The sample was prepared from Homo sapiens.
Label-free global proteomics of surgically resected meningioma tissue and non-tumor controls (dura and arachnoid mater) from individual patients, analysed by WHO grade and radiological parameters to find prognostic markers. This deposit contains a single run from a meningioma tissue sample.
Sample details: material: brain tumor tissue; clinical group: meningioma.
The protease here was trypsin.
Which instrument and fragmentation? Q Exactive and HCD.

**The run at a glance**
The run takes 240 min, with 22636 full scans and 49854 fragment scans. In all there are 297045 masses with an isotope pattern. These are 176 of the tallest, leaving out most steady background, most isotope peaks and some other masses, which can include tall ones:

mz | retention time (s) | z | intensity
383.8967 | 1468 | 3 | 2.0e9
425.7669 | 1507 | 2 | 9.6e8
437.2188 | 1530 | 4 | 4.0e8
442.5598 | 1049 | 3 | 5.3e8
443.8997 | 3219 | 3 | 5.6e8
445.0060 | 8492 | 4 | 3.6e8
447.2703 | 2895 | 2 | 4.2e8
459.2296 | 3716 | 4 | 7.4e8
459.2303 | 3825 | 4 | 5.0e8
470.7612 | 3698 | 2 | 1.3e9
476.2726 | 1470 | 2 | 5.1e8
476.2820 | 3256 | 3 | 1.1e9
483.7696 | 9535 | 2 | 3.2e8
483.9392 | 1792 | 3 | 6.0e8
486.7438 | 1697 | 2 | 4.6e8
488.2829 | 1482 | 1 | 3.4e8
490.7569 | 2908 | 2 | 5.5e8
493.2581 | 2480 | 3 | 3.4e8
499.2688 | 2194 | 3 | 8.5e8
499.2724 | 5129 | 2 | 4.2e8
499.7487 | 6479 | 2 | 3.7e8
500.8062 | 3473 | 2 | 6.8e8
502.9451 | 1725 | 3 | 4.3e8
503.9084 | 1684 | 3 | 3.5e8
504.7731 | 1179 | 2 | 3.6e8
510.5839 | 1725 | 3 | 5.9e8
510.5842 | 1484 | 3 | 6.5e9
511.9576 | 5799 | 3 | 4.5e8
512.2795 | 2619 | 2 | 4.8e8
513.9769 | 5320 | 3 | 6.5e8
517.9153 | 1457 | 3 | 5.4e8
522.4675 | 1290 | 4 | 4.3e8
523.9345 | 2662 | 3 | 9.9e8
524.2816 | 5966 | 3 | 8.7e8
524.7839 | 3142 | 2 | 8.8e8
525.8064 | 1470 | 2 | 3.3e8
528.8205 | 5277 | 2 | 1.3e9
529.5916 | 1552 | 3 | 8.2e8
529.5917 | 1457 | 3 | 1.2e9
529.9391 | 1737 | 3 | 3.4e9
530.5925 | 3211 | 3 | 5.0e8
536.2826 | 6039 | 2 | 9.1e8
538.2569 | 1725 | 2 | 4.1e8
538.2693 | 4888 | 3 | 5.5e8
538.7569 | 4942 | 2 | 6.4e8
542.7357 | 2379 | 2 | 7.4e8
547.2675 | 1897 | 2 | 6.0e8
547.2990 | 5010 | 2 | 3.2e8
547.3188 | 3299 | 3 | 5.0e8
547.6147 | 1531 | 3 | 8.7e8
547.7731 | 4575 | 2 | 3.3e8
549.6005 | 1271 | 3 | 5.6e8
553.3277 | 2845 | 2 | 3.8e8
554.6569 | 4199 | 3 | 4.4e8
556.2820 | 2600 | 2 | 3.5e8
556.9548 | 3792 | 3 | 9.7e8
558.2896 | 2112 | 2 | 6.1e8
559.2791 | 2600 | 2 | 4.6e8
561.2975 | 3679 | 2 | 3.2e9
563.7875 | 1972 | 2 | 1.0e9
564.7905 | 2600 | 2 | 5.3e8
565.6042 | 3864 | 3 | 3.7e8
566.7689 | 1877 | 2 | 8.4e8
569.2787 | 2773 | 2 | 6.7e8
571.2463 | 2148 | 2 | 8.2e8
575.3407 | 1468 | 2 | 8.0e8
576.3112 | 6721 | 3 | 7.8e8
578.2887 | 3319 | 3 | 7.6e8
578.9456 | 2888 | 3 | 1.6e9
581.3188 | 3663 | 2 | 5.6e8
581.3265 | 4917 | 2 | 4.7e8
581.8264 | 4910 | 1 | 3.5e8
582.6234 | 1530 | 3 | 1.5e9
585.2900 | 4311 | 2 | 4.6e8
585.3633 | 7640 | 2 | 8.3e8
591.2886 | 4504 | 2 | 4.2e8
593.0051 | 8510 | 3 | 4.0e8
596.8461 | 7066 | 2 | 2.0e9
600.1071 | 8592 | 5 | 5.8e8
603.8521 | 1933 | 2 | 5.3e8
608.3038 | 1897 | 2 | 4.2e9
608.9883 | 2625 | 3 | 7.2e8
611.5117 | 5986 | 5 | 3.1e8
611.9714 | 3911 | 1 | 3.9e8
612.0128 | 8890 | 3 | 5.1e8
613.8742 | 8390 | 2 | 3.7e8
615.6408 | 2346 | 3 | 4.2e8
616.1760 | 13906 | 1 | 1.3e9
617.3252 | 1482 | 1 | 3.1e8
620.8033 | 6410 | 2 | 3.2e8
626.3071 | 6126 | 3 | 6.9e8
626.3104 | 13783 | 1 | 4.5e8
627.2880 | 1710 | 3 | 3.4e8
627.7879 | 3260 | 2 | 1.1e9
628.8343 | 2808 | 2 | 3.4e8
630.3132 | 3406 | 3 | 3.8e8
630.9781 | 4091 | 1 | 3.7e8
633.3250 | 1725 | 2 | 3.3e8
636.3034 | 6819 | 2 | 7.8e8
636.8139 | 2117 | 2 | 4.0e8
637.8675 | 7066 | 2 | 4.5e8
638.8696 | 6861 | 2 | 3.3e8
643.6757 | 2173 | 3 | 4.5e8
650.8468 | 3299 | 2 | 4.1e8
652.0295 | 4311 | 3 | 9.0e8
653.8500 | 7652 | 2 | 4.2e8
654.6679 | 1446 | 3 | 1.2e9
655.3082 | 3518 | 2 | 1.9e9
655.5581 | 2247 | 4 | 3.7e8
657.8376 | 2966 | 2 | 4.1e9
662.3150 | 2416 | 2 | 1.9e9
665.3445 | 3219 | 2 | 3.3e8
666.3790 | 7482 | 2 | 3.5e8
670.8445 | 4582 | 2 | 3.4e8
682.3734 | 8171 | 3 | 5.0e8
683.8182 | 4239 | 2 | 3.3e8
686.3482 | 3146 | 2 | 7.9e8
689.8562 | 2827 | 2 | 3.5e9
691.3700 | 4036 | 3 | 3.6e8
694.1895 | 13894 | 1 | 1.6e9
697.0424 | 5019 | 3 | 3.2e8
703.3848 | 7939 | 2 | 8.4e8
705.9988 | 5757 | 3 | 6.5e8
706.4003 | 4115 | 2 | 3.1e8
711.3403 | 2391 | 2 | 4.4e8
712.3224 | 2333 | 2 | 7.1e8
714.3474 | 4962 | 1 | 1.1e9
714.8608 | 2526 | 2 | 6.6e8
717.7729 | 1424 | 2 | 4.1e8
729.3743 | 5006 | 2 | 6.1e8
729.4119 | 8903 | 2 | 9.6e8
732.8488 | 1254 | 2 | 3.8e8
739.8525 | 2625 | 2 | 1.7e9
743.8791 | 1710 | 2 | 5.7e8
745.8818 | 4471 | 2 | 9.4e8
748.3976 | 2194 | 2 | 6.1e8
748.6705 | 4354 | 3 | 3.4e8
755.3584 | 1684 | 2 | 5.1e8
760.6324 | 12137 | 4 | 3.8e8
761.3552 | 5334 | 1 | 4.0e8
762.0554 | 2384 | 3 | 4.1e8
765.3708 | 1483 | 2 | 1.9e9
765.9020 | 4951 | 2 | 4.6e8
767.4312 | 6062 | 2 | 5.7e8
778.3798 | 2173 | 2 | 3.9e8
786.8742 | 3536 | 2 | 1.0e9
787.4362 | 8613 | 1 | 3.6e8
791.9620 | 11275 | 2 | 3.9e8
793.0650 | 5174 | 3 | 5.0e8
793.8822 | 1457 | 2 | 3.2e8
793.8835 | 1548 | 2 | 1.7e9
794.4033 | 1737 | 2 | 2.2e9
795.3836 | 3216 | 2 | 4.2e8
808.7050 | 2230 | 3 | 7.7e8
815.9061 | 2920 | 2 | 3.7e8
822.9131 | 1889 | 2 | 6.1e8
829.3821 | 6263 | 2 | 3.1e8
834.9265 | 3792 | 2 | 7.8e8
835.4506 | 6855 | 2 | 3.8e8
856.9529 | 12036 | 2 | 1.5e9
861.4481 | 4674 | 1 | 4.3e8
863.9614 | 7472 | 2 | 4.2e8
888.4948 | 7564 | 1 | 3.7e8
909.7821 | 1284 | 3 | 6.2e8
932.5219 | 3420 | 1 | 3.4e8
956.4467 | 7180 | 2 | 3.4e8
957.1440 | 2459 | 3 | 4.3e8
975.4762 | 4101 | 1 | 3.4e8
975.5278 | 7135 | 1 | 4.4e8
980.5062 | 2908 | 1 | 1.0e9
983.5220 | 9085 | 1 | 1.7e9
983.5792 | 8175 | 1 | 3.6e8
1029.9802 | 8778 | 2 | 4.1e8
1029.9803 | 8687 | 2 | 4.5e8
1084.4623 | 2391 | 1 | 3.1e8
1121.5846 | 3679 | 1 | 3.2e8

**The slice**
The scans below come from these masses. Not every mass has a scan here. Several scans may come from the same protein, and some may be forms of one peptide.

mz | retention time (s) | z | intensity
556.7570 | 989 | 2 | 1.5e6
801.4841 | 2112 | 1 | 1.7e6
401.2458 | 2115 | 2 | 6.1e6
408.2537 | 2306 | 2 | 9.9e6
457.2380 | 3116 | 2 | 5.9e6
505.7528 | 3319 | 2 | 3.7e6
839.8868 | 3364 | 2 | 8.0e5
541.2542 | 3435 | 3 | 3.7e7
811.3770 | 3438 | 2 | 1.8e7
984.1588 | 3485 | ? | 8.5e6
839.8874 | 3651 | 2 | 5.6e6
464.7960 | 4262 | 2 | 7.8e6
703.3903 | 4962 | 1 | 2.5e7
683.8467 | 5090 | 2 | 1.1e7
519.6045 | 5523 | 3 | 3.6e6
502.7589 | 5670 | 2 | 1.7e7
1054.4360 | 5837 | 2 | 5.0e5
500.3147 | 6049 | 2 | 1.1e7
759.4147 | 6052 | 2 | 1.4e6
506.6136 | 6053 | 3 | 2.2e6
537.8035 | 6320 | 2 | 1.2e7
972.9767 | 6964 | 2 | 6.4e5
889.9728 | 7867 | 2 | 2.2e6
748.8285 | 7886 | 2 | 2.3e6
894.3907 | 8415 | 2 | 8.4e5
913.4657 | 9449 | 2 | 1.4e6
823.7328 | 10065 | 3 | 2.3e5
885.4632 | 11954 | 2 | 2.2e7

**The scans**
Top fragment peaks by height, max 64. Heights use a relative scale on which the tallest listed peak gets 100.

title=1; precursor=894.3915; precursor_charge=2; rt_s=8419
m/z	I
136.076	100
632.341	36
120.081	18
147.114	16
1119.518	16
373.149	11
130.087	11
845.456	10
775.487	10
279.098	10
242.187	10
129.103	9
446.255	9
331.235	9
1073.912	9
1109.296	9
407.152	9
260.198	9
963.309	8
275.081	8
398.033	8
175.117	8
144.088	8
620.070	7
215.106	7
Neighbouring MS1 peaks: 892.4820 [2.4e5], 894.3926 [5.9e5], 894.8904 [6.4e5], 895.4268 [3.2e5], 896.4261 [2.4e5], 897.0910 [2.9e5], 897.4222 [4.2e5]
Interpreted peaks:
mz,ion
147.11,y1+
260.20,y2+
331.24,y3+
446.26,y4+
632.34,y5+
845.46,y7+
1119.52,y9+
407.15,b4+
129.10,y1-H2O+
130.09,y1-NH3+
242.19,y2-H2O+
275.08,NC[+57.0215] internal
279.10,YD internal
373.15,WDA internal
120.08,Imm-F
136.08,Imm-Y
Match: AGYDDFNC[+57.0215]NVWDALK, almost certain, 99%
Protein: Guanine nucleotide-binding protein G(I)/G(S)/G(T) subunit beta-1 (GNB1, P62873)

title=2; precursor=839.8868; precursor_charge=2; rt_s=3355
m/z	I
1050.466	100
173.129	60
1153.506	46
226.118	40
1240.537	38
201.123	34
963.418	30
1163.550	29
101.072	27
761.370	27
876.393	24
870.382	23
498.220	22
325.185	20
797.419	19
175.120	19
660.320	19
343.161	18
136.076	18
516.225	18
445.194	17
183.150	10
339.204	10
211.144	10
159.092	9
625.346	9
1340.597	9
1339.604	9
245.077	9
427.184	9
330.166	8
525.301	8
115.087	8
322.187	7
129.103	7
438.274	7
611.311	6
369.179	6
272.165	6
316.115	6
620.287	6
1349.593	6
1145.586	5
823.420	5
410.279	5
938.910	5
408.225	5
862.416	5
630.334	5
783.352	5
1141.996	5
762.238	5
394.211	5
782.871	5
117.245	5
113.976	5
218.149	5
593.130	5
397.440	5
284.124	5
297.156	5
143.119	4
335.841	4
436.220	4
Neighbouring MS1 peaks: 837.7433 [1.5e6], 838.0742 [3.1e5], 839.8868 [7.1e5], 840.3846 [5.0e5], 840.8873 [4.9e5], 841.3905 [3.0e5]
Interpreted peaks:
mz,ion
175.12,y1+
322.19,y2+
660.32,y5+
761.37,y6+
876.39,y7+
963.42,y8+
1050.47,y9+
1163.55,y10+
1349.59,y12+
201.12,b2+
330.17,b3+
445.19,b4+
516.23,b5+
427.18,b4-H2O+
498.22,b5-H2O+
611.31,b6-H2O+
173.13,a2+
245.08,ED internal
316.12,EDA internal
Match: SLEDALSSDTSGH[+57.0215]FR, more likely than not, 70%
Protein: Annexin A6 (ANXA6, P08133), if the peptide is right

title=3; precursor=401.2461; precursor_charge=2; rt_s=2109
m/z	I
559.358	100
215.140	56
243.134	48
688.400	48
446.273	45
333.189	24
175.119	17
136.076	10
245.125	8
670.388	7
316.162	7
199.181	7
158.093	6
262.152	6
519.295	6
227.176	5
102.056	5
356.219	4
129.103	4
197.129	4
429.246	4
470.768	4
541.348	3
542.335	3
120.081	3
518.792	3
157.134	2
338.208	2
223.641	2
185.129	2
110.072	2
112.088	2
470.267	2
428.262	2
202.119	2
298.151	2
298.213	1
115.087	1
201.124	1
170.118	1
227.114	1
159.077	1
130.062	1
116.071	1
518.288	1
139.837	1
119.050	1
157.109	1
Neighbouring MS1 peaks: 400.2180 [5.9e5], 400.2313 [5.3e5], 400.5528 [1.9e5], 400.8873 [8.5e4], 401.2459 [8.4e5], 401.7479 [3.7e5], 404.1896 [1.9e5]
Interpreted peaks:
mz,ion
175.12,y1+
262.15,y2+
333.19,y3+
446.27,y4+
223.64,y4++
559.36,y5+
688.40,y6+
243.13,b2+
356.22,b3+
157.11,y1-H2O+
158.09,y1-NH3+
245.13,y2-NH3+
316.16,y3-NH3+
428.26,y4-H2O+
429.25,y4-NH3+
541.35,y5-H2O+
542.34,y5-NH3+
670.39,y6-H2O+
338.21,b3-H2O+
215.14,a2+
157.13,LA-CO internal
159.08,AS internal
185.13,LA internal
199.18,IL-CO internal
227.18,IL internal
298.21,ILA internal
102.06,Imm-E
112.09,Imm-R-NH3
Match: IEILASR, almost certain, 99%
Protein: Annexin A6 (ANXA6, P08133) (or a close relative)

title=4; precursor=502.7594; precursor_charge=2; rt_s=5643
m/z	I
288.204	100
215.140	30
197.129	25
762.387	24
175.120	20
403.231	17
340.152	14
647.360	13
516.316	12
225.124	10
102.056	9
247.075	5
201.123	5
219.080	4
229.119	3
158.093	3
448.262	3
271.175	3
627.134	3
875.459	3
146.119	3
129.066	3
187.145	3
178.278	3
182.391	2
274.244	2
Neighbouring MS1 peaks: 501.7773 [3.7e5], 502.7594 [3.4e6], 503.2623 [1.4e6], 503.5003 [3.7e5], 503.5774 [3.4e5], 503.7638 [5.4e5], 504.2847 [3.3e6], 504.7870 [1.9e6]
Interpreted peaks:
mz,ion
175.12,y1+
288.20,y2+
403.23,y3+
516.32,y4+
647.36,y5+
762.39,y6+
875.46,y7+
158.09,y1-NH3+
271.18,y2-NH3+
225.12,b2-H2O+
340.15,b3-H2O+
102.06,a1+
215.14,a2+
201.12,ID-CO internal
219.08,DM-CO internal
229.12,ID internal
247.08,DM internal
Match: EIDMLDIR, about even, 50% or ELDMLDIR, about even, 50%
The sequence fits with Ile and with Leu.
Protein: Annexin A6 (ANXA6, P08133) (or a close relative)

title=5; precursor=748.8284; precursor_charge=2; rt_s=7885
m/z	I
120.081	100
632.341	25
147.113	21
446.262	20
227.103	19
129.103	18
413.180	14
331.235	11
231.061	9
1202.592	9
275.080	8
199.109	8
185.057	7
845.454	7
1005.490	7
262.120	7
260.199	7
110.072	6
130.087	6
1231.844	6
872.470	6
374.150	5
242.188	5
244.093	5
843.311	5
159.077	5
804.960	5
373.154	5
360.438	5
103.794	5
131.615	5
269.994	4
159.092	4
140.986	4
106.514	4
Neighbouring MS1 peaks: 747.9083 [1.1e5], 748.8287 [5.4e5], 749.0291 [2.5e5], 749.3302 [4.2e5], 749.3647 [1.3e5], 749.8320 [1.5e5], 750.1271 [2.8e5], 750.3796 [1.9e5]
Against scan 1, the neutral mass is about 291.13 Da lighter. The peaks in common include that scan's y1+, y2+, y3+, y4+, y5+ and y7+.
Interpreted peaks:
mz,ion
147.11,y1+
260.20,y2+
331.24,y3+
446.26,y4+
632.34,y5+
845.45,y7+
1005.49,y8+
231.06,b2+
129.10,y1-H2O+
130.09,y1-NH3+
242.19,y2-H2O+
262.12,FN internal
275.08,NC[+57.0215] internal
373.15,WDA internal
374.15,C[+57.0215]NV internal
120.08,Imm-F
159.09,Imm-W
Match: DDFNC[+57.0215]NVWDALK, almost certain, 99%
Protein: Guanine nucleotide-binding protein G(I)/G(S)/G(T) subunit beta-1 (GNB1, P62873)

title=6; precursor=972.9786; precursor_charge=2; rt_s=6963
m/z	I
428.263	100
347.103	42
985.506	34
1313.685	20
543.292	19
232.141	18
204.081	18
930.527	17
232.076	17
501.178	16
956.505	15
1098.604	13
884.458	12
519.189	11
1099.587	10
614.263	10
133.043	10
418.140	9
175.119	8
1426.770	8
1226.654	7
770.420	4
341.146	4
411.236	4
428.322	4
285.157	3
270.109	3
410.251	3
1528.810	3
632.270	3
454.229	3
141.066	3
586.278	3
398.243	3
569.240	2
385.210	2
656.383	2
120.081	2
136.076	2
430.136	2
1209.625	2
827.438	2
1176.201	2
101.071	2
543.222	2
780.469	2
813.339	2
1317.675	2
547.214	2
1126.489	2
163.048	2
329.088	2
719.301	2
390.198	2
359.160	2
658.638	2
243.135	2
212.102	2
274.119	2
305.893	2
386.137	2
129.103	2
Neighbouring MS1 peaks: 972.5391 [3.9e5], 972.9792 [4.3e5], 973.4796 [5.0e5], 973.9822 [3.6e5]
Interpreted peaks:
mz,ion
175.12,y1+
232.14,y2+
428.26,y4+
543.29,y5+
656.38,y6+
770.42,y7+
884.46,y8+
985.51,y9+
1098.60,y10+
1226.65,y11+
1313.69,y12+
1426.77,y13+
232.08,b2+
347.10,b3+
418.14,b4+
519.19,b5+
632.27,b6+
719.30,b7+
410.25,y4-H2O+
411.24,y4-NH3+
1209.63,y11-NH3+
329.09,b3-H2O+
501.18,b5-H2O+
614.26,b6-H2O+
133.04,a1+
204.08,a2+
359.16,ADAT internal
101.07,Imm-Q
Match: C[+57.0215]ADATLSQITNNIDPVGR, almost certain, 99%
Protein: Guanine nucleotide-binding protein G(I)/G(S)/G(T) subunit beta-1 (GNB1, P62873)

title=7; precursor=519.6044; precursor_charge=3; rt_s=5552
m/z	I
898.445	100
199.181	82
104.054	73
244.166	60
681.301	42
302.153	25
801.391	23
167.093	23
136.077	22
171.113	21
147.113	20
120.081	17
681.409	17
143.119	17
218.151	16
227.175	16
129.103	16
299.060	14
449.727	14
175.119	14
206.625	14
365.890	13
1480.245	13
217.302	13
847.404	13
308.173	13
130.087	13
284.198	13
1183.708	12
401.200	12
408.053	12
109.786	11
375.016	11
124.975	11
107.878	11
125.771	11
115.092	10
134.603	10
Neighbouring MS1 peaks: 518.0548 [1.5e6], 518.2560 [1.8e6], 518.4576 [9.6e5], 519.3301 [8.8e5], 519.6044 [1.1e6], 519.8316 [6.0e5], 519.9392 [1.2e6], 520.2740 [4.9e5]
Interpreted peaks:
mz,ion
147.11,y1+
218.15,y2+
167.09,y3++
801.39,y7+
401.20,y7++
898.45,y8+
449.73,y8++
227.18,b2+
284.20,b3+
129.10,y1-H2O+
130.09,y1-NH3+
199.18,a2+
143.12,LG-CO internal
171.11,LG internal
302.15,GLM internal
681.30,PPAHYD internal
104.05,Imm-M
136.08,Imm-Y
Match: ILGLMMPPAHYDAK, almost certain, 99%
Protein: Annexin A6 (ANXA6, P08133)

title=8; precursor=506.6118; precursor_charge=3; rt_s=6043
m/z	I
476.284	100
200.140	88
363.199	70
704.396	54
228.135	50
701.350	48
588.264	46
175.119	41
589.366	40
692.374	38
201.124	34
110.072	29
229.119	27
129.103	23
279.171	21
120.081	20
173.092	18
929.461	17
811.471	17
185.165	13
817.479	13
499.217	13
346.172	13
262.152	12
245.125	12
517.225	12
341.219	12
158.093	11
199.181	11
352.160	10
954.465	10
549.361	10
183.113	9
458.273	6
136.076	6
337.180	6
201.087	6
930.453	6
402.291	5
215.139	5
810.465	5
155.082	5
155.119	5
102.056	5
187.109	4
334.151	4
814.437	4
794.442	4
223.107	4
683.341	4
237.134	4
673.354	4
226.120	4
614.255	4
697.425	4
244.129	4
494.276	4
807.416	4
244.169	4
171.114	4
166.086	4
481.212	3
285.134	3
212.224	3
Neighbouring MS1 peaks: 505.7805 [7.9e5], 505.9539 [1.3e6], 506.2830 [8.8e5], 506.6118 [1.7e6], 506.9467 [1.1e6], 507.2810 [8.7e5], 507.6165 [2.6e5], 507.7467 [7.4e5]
Interpreted peaks:
mz,ion
175.12,y1+
262.15,y2+
363.20,y3+
476.28,y4+
589.37,y5+
704.40,y6+
817.48,y7+
517.23,b5+
588.26,b6+
701.35,b7+
814.44,b8+
929.46,b9+
158.09,y1-NH3+
245.13,y2-NH3+
346.17,y3-NH3+
458.27,y4-H2O+
499.22,b5-H2O+
683.34,b7-H2O+
673.35,a7+
173.09,EA-CO internal
201.09,EA internal
201.12,LD-CO internal
215.14,IT internal
229.12,LD internal
244.13,DK internal
102.06,Imm-E
Match: GSDKEAILDIITSR, almost certain, 99%
Protein: Annexin A6 (ANXA6, P08133)

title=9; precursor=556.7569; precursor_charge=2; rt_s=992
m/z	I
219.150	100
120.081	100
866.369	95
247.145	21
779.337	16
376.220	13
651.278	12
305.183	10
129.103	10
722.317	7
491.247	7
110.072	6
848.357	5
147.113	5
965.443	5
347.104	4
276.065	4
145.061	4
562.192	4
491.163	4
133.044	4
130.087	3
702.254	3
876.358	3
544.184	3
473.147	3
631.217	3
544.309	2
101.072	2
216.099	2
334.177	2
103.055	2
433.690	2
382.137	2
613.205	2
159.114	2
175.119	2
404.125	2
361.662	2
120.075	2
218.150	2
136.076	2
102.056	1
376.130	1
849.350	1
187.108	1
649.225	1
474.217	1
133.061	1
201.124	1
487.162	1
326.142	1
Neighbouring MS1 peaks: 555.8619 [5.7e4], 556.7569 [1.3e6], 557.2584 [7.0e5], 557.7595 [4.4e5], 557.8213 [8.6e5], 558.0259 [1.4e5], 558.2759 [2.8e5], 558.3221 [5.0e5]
Interpreted peaks:
mz,ion
147.11,y1+
218.15,y2+
305.18,y3+
376.22,y4+
491.25,y5+
651.28,y6+
326.14,y6++
722.32,y7+
361.66,y7++
779.34,y8+
866.37,y9+
433.69,y9++
965.44,y10+
247.15,b2+
334.18,b3+
129.10,y1-H2O+
130.09,y1-NH3+
201.12,y2-NH3+
474.22,y5-NH3+
848.36,y9-H2O+
849.35,y9-NH3+
219.15,a2+
145.06,SG internal
159.11,VS-CO internal
187.11,VS internal
216.10,SGA internal
276.07,C[+57.0215]D internal
347.10,AC[+57.0215]D internal
376.13,SGAC[+57.0215] internal
404.13,GAC[+57.0215]D internal
120.08,Imm-F
133.04,Imm-C(cam)
Match: FVSGAC[+57.0215]DASAK, almost certain, 99%
Protein: Guanine nucleotide-binding protein G(I)/G(S)/G(T) subunit beta-1 (GNB1, P62873)

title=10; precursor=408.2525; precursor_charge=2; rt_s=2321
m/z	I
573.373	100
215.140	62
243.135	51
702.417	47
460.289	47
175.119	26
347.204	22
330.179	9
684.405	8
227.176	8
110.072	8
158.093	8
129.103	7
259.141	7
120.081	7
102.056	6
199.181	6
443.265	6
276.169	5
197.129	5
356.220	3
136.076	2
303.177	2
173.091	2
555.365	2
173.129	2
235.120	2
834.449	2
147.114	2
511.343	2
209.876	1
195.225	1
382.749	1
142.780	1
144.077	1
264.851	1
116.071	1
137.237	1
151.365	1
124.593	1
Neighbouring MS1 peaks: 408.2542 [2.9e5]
Interpreted peaks:
mz,ion
175.12,y1+
276.17,y2+
347.20,y3+
460.29,y4+
573.37,y5+
702.42,y6+
243.14,b2+
356.22,b3+
158.09,y1-NH3+
259.14,y2-NH3+
330.18,y3-NH3+
443.27,y4-NH3+
555.37,y5-H2O+
684.41,y6-H2O+
215.14,a2+
173.09,AT internal
199.18,IL-CO internal
227.18,IL internal
102.06,Imm-E
Match: IEILATR, almost certain, 99%
Protein: Annexin A6 (ANXA6, P08133) (or a close relative)

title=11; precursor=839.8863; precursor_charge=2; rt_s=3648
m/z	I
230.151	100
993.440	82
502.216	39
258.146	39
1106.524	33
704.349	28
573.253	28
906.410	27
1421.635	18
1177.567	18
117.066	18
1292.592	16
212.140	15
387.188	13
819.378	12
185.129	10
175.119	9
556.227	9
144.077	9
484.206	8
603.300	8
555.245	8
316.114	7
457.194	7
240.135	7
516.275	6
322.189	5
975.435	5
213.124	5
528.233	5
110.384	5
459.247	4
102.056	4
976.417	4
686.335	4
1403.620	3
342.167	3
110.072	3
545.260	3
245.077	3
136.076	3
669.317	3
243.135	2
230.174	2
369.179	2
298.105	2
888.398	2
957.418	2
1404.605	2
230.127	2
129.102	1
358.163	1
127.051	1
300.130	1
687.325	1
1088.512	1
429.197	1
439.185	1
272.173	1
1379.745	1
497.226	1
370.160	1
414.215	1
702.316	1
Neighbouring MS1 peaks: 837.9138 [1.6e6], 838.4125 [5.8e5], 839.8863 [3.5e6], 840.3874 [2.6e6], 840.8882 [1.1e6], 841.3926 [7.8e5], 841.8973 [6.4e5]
Interpreted peaks:
mz,ion
175.12,y1+
322.19,y2+
459.25,y3+
516.28,y4+
603.30,y5+
704.35,y6+
819.38,y7+
906.41,y8+
993.44,y9+
497.23,y9++
1106.52,y10+
1177.57,y11+
1292.59,y12+
1421.64,y13+
258.15,b2+
387.19,b3+
502.22,b4+
573.25,b5+
686.34,b6+
975.44,b9+
687.33,y6-NH3+
888.40,y8-H2O+
976.42,y9-NH3+
1088.51,y10-H2O+
1403.62,y13-H2O+
1404.61,y13-NH3+
702.32,y13-H2O++
240.14,b2-H2O+
369.18,b3-H2O+
484.21,b4-H2O+
555.25,b5-H2O+
957.42,b9-H2O+
117.07,a1+
230.15,a2+
545.26,a5+
185.13,AL internal
243.14,LE internal
245.08,ED internal
298.11,EDA-H2O internal
316.11,EDA internal
358.16,LED internal
429.20,LEDA internal
102.06,Imm-E
110.07,Imm-H
Match: [+57.0215]-SLEDALSSDTSGHFR, about even, 45%
Protein: Annexin A6 (ANXA6, P08133), if the peptide is right

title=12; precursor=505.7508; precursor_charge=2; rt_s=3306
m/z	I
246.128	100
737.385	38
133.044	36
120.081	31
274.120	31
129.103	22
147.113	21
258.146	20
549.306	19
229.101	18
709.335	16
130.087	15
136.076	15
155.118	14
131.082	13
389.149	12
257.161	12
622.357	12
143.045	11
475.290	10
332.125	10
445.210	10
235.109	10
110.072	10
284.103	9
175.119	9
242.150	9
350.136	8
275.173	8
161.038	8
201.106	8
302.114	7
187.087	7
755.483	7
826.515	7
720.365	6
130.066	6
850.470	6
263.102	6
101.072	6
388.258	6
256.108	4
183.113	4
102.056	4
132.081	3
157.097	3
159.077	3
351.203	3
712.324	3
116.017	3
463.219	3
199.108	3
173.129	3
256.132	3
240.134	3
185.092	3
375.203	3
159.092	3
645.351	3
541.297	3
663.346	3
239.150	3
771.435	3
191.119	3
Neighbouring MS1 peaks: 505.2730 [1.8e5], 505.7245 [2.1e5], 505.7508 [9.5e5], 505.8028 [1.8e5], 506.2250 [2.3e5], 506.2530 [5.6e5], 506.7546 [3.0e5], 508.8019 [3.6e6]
Interpreted peaks:
mz,ion
147.11,y1+
275.17,y2+
388.26,y3+
475.29,y4+
622.36,y5+
737.39,y6+
850.47,y7+
274.12,b2+
389.15,b3+
129.10,y1-H2O+
130.09,y1-NH3+
257.16,y2-H2O+
258.15,y2-NH3+
720.37,y6-NH3+
256.11,b2-H2O+
133.04,a1+
246.13,a2+
235.11,FS internal
242.15,LQ internal
263.10,DF internal
332.13,DFS-H2O internal
350.14,DFS internal
463.22,LDFS internal
101.07,Imm-Q
120.08,Imm-F
Match: C[+57.0215]LDFSLQK, almost certain, 99%
Protein: T-complex protein 1 subunit alpha (TCP1, P17987)

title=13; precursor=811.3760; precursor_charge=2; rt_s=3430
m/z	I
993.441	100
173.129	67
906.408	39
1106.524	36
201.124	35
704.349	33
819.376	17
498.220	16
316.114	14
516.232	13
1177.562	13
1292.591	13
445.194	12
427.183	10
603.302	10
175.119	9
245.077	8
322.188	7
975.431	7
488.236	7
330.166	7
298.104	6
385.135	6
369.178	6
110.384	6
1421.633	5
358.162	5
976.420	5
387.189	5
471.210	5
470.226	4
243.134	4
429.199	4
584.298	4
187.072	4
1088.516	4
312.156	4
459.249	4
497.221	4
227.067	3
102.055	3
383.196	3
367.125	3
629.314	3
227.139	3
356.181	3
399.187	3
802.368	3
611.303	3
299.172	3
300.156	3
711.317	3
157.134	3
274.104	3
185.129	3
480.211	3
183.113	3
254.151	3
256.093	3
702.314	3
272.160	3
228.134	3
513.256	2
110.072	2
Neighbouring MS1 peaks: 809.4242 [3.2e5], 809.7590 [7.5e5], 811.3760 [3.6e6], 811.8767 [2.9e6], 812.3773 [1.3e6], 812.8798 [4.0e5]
Interpreted peaks:
mz,ion
175.12,y1+
322.19,y2+
459.25,y3+
603.30,y5+
704.35,y6+
819.38,y7+
906.41,y8+
993.44,y9+
497.22,y9++
1106.52,y10+
1177.56,y11+
1292.59,y12+
1421.63,y13+
711.32,y13++
201.12,b2+
330.17,b3+
445.19,b4+
516.23,b5+
629.31,b6+
975.43,y9-H2O+
976.42,y9-NH3+
1088.52,y10-H2O+
702.31,y13-H2O++
183.11,b2-H2O+
312.16,b3-H2O+
427.18,b4-H2O+
498.22,b5-H2O+
611.30,b6-H2O+
173.13,a2+
488.24,a5+
802.37,precursor-H2O++
157.13,AL-CO internal
185.13,AL internal
187.07,DA internal
227.07,ED-H2O internal
243.13,LE internal
245.08,ED internal
254.15,ALS-H2O internal
272.16,ALS internal
298.10,EDA-H2O internal
300.16,DAL internal
316.11,EDA internal
358.16,LED internal
387.19,DALS internal
429.20,LEDA internal
102.06,Imm-E
110.07,Imm-H
Match: SLEDALSSDTSGHFR, almost certain, 99%
Protein: Annexin A6 (ANXA6, P08133)

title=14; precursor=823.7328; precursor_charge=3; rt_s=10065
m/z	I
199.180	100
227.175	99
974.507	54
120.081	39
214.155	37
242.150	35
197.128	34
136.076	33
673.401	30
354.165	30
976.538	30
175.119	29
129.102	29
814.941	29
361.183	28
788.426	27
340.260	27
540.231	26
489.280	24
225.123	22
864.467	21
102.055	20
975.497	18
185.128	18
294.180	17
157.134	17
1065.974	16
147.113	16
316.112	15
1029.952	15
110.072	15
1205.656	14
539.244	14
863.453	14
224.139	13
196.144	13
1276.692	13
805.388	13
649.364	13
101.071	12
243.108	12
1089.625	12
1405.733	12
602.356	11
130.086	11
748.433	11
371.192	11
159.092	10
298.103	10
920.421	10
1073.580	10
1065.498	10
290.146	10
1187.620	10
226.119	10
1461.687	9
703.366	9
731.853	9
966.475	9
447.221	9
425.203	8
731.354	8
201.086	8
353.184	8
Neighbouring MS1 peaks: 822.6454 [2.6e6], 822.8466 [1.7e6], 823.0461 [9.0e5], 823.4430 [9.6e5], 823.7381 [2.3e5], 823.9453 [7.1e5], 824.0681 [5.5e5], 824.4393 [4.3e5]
Interpreted peaks:
mz,ion
175.12,y1+
290.15,y2+
361.18,y3+
489.28,y4+
602.36,y5+
673.40,y6+
788.43,y7+
974.51,y8+
1073.58,y9+
1187.62,y10+
1461.69,y12+
731.35,y12++
1029.95,y17++
227.18,b2+
340.26,b3+
199.18,a2+
157.13,LA-CO internal
185.13,LA internal
242.15,LAG internal
120.08,Imm-F
136.08,Imm-Y
159.09,Imm-W
731.85,y12++ iso1
Match: LLLAGYDDFNC[+57.0215]NVWDALKADR, almost certain, 99%
Protein: Guanine nucleotide-binding protein G(I)/G(S)/G(T) subunit beta-1 (GNB1, P62873)

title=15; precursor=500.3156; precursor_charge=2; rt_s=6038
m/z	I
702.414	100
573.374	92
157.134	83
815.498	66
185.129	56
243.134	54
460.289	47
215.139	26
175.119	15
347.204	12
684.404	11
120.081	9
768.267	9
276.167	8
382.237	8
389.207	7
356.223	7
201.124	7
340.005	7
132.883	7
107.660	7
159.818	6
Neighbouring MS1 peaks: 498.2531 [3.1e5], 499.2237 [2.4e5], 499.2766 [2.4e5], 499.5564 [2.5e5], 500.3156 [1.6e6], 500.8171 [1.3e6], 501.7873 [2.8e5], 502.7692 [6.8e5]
Against scan 10, this peptide measures about 184.13 Da heavier. Shared peaks include scan 10's y1+, y2+, y3+, y4+, y5+ and y6+.
Interpreted peaks:
mz,ion
175.12,y1+
276.17,y2+
347.20,y3+
460.29,y4+
573.37,y5+
702.41,y6+
815.50,y7+
185.13,b2+
684.40,y6-H2O+
157.13,a2+
215.14,IE-CO internal
243.13,IE internal
Match: ALIEILATR, almost certain, 99%
Protein: Annexin A6 (ANXA6, P08133)

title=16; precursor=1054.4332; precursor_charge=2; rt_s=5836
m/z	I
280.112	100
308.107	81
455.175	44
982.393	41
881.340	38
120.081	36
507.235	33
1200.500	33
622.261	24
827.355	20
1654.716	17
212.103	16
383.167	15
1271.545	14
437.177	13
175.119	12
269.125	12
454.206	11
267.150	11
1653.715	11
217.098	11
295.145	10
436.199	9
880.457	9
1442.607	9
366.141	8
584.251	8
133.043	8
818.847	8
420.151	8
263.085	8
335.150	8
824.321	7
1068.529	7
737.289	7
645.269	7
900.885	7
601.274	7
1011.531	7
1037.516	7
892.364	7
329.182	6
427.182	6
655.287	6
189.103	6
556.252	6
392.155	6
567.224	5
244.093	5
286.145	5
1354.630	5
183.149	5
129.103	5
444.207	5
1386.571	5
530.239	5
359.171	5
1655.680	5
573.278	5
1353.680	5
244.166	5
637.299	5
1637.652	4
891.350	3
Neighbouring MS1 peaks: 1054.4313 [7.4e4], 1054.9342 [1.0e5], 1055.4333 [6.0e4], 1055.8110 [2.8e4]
Interpreted peaks:
mz,ion
175.12,y1+
335.15,y2+
436.20,y3+
507.24,y4+
622.26,y5+
737.29,y6+
824.32,y7+
881.34,y8+
982.39,y9+
1200.50,y11+
1271.55,y12+
1442.61,y14+
1653.72,y16+
827.36,y16++
900.89,y17++
308.11,b2+
455.18,b3+
818.85,y16-NH3++
892.36,y17-NH3++
891.35,b8-NH3+
133.04,a1+
280.11,a2+
427.18,a3+
212.10,PN internal
267.15,FF-CO internal
269.13,PNG internal
295.15,FF internal
359.17,FPN internal
383.17,PNGN internal
454.21,PNGNA internal
601.27,PNGNAF internal
120.08,Imm-F
1654.72,y16+ iso1
Match: C[+57.0215]FFPNGNAFATGSDDATC[+57.0215]R, almost certain, 99%
Protein: Guanine nucleotide-binding protein G(I)/G(S)/G(T) subunit beta-1 (GNB1, P62873)

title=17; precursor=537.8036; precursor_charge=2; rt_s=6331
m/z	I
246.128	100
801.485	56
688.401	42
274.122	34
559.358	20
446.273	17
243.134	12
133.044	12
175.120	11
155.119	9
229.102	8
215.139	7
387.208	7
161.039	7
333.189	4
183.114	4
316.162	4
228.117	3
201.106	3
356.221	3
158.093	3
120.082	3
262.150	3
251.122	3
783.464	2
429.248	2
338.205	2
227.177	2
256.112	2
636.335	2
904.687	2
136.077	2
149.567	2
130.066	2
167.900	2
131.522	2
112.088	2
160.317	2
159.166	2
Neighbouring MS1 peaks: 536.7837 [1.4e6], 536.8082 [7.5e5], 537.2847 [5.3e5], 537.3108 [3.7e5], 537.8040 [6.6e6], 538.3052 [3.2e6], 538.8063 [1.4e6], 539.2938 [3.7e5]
Compared with scan 3, the neutral mass is about 273.11 Da heavier. Shared peaks include that scan's y1+, y2+, y3+, y4+, y5+ and y6+.
Interpreted peaks:
mz,ion
175.12,y1+
262.15,y2+
333.19,y3+
446.27,y4+
559.36,y5+
688.40,y6+
801.49,y7+
274.12,b2+
387.21,b3+
158.09,y1-NH3+
316.16,y3-NH3+
429.25,y4-NH3+
256.11,b2-H2O+
133.04,a1+
246.13,a2+
215.14,IE-CO internal
227.18,LI internal
243.13,IE internal
356.22,LIE internal
112.09,Imm-R-NH3
Match: C[+57.0215]LIEILASR, almost certain, 99%
Protein: Annexin A6 (ANXA6, P08133) (or a close relative)

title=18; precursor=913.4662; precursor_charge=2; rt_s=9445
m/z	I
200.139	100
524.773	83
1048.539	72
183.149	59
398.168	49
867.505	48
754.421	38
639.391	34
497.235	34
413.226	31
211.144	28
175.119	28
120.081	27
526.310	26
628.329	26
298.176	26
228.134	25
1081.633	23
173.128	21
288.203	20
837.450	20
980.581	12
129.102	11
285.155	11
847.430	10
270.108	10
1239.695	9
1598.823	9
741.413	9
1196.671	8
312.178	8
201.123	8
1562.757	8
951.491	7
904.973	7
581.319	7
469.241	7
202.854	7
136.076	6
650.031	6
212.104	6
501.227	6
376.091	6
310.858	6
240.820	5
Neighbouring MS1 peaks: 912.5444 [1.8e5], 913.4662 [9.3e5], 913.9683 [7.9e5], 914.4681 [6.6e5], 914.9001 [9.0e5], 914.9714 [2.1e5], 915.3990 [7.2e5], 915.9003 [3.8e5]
Interpreted peaks:
mz,ion
175.12,y1+
312.18,y2+
413.23,y3+
526.31,y4+
639.39,y5+
754.42,y6+
867.51,y7+
980.58,y8+
1081.63,y9+
1196.67,y10+
1598.82,y14+
228.13,b2+
285.16,b3+
501.23,b5+
847.43,y15-H2O++
200.14,a2+
Match: [+57.0215]-GLGTDEDTIIDIITHR, more likely than not, 70%
Protein: Annexin A6 (ANXA6, P08133), if the peptide is right

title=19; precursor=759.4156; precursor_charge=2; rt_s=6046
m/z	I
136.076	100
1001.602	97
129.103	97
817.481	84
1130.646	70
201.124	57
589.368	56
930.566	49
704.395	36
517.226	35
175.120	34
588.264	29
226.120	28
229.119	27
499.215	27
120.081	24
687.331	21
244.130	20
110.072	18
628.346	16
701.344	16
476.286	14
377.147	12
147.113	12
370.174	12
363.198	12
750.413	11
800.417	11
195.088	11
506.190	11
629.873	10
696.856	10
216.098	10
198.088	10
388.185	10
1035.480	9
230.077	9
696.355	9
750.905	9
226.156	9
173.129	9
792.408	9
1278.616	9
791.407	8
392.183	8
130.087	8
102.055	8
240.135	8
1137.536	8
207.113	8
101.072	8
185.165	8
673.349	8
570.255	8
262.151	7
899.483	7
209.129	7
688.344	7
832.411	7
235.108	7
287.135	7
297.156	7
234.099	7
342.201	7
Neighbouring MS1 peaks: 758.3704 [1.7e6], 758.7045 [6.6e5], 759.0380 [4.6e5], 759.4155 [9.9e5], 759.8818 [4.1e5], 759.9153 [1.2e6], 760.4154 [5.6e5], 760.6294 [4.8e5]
The same neutral mass as scan 8, in a different charge state and at about the same time. Recurring here: scan 8's b7+, y1+, y2+, y3+, y4+, y5+, y6+ and y7+.
Interpreted peaks:
mz,ion
175.12,y1+
262.15,y2+
363.20,y3+
476.29,y4+
589.37,y5+
704.40,y6+
817.48,y7+
930.57,y8+
1001.60,y9+
1130.65,y10+
629.87,y11++
388.19,b4+
517.23,b5+
588.26,b6+
701.34,b7+
370.17,b4-H2O+
499.22,b5-H2O+
570.26,b6-H2O+
673.35,a7+
750.41,precursor-H2O++
750.91,precursor-NH3++
201.12,LD-CO internal
229.12,LD internal
244.13,DK internal
342.20,ILD internal
102.06,Imm-E
Match: GSDKEAILDIITSR, almost certain, 99%
Protein: Annexin A6 (ANXA6, P08133)

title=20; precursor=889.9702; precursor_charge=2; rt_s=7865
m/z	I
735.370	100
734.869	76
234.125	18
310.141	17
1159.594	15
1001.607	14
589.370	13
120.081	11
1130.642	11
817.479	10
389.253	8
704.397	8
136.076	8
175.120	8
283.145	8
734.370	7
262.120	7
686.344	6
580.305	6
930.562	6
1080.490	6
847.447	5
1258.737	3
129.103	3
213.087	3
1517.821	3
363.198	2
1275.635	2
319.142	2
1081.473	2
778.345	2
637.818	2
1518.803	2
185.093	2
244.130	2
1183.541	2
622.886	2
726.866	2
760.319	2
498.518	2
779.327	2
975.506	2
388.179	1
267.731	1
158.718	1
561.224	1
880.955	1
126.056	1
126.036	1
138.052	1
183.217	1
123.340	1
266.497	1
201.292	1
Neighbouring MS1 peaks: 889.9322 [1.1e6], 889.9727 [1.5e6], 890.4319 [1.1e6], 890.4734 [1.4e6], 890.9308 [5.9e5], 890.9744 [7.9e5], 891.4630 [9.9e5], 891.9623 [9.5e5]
Compared with scan 19, the neutral mass is about 261.11 Da heavier. Shared peaks include scan 19's y1+, y3+, y5+, y6+, y7+, y8+, y9+ and y10+. Shifted by that mass: scan 19's b5+ to 778.35 (b7+ here).
Interpreted peaks:
mz,ion
175.12,y1+
363.20,y3+
589.37,y5+
704.40,y6+
817.48,y7+
930.56,y8+
1001.61,y9+
1130.64,y10+
1258.74,y11+
1517.82,y14+
262.12,b2+
319.14,b3+
778.35,b7+
760.32,b7-H2O+
234.13,a2+
880.96,precursor-H2O++
120.08,Imm-F
Match: [+57.0215]-GFGSDKEAILDIITSR, more likely than not, 75%
Protein: Annexin A6 (ANXA6, P08133), if the peptide is right

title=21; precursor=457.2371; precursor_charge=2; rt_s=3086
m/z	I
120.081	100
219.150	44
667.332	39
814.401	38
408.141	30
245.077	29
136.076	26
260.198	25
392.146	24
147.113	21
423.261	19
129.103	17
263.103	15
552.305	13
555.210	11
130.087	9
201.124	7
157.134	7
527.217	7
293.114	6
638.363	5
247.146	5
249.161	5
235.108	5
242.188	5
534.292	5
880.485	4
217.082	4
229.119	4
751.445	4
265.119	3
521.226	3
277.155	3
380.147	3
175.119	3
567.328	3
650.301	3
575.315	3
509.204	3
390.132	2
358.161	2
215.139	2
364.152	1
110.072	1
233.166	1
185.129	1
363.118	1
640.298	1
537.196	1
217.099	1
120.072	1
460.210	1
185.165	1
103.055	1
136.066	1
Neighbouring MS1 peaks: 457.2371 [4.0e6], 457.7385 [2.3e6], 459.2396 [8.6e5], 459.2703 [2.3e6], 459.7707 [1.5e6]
Interpreted peaks:
mz,ion
147.11,y1+
260.20,y2+
423.26,y3+
552.31,y4+
667.33,y5+
814.40,y6+
247.15,b2+
129.10,y1-H2O+
130.09,y1-NH3+
242.19,y2-H2O+
534.29,y4-H2O+
650.30,y5-NH3+
219.15,a2+
217.08,DE-CO internal
235.11,FD-CO internal
245.08,DE internal
249.16,YL-CO internal
263.10,FD internal
265.12,EY-CO internal
277.16,YL internal
293.11,EY internal
390.13,DEY-H2O internal
392.15,FDE internal
408.14,DEY internal
521.23,DEYL internal
555.21,FDEY internal
120.08,Imm-F
136.08,Imm-Y
Match: VFDEYLK, almost certain, 99%
Protein: Annexin A6 (ANXA6, P08133)

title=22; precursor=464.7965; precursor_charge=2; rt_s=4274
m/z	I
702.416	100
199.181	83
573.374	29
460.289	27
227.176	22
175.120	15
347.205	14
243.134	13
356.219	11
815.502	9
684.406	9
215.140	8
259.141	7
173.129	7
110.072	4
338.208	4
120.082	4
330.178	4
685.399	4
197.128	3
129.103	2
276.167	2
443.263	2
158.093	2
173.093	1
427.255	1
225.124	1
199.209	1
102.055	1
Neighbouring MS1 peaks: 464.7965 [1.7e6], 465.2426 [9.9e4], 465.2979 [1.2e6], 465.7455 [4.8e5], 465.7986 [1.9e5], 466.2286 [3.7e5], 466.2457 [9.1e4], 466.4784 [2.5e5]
Against scan 15, the neutral mass is about 71.04 Da lighter. The peaks in common include that scan's y1+, y2+, y3+, y4+, y5+, y6+ and y7+.
Interpreted peaks:
mz,ion
175.12,y1+
276.17,y2+
347.21,y3+
460.29,y4+
573.37,y5+
702.42,y6+
815.50,y7+
227.18,b2+
356.22,b3+
158.09,y1-NH3+
259.14,y2-NH3+
330.18,y3-NH3+
443.26,y4-NH3+
684.41,y6-H2O+
338.21,b3-H2O+
199.18,a2+
173.09,AT internal
215.14,IE-CO internal
225.12,IE-H2O internal
243.13,IE internal
427.26,EILA internal
102.06,Imm-E
Match: LIEILATR, almost certain, 99%
Protein: Annexin A6 (ANXA6, P08133)

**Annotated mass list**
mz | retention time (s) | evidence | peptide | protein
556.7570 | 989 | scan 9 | FVSGAC[+57.0215]DASAK | GNB1
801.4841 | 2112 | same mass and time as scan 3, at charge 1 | IEILASR | ANXA6 (or a close relative)
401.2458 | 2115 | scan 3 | IEILASR | ANXA6 (or a close relative)
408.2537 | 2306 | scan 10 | IEILATR | ANXA6 (or a close relative)
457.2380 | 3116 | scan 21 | VFDEYLK | ANXA6
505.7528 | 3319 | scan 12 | C[+57.0215]LDFSLQK | TCP1
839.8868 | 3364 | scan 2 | SLEDALSSDTSGH[+57.0215]FR (uncertain) | ANXA6, if the peptide is right
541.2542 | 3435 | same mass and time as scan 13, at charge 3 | SLEDALSSDTSGHFR | ANXA6
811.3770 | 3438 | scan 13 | SLEDALSSDTSGHFR | ANXA6
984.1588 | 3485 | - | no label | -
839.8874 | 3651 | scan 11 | [+57.0215]-SLEDALSSDTSGHFR (only a guess) | ANXA6, if the peptide is right
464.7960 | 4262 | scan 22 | LIEILATR | ANXA6
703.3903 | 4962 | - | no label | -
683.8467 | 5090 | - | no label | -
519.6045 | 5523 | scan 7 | ILGLMMPPAHYDAK | ANXA6
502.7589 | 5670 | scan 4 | EIDMLDIR (I or L uncertain) | ANXA6 (or a close relative)
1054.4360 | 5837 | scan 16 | C[+57.0215]FFPNGNAFATGSDDATC[+57.0215]R | GNB1
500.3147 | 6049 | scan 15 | ALIEILATR | ANXA6
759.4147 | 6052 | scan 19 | GSDKEAILDIITSR | ANXA6
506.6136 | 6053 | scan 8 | GSDKEAILDIITSR | ANXA6
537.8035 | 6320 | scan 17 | C[+57.0215]LIEILASR | ANXA6 (or a close relative)
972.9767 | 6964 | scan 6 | C[+57.0215]ADATLSQITNNIDPVGR | GNB1
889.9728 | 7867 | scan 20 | [+57.0215]-GFGSDKEAILDIITSR (uncertain) | ANXA6, if the peptide is right
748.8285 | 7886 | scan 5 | DDFNC[+57.0215]NVWDALK | GNB1
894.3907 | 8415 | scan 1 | AGYDDFNC[+57.0215]NVWDALK | GNB1
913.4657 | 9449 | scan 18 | [+57.0215]-GLGTDEDTIIDIITHR (uncertain) | ANXA6, if the peptide is right
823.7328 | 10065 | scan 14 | LLLAGYDDFNC[+57.0215]NVWDALKADR | GNB1
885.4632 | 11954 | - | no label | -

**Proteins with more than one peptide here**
- Scans 1, 5, 6, 9, 14 and 16: 6 peptides of Guanine nucleotide-binding protein G(I)/G(S)/G(T) subunit beta-1 (GNB1, P62873). These scans cover residues 25-42, 199-209, 233-251 and 284-304 of its 340 residues.
- Scans 3, 4, 7, 8, 10, 13, 15, 17, 19, 21 and 22: 10 peptides of Annexin A6 (ANXA6, P08133). These scans cover residues 37-50, 114-122, 214-220, 283-290, 429-442, 457-465 and 484-498 of its 673 residues. 4 of the peptides could also come from a close relative. Scans 2, 11, 18 and 20 may belong here too.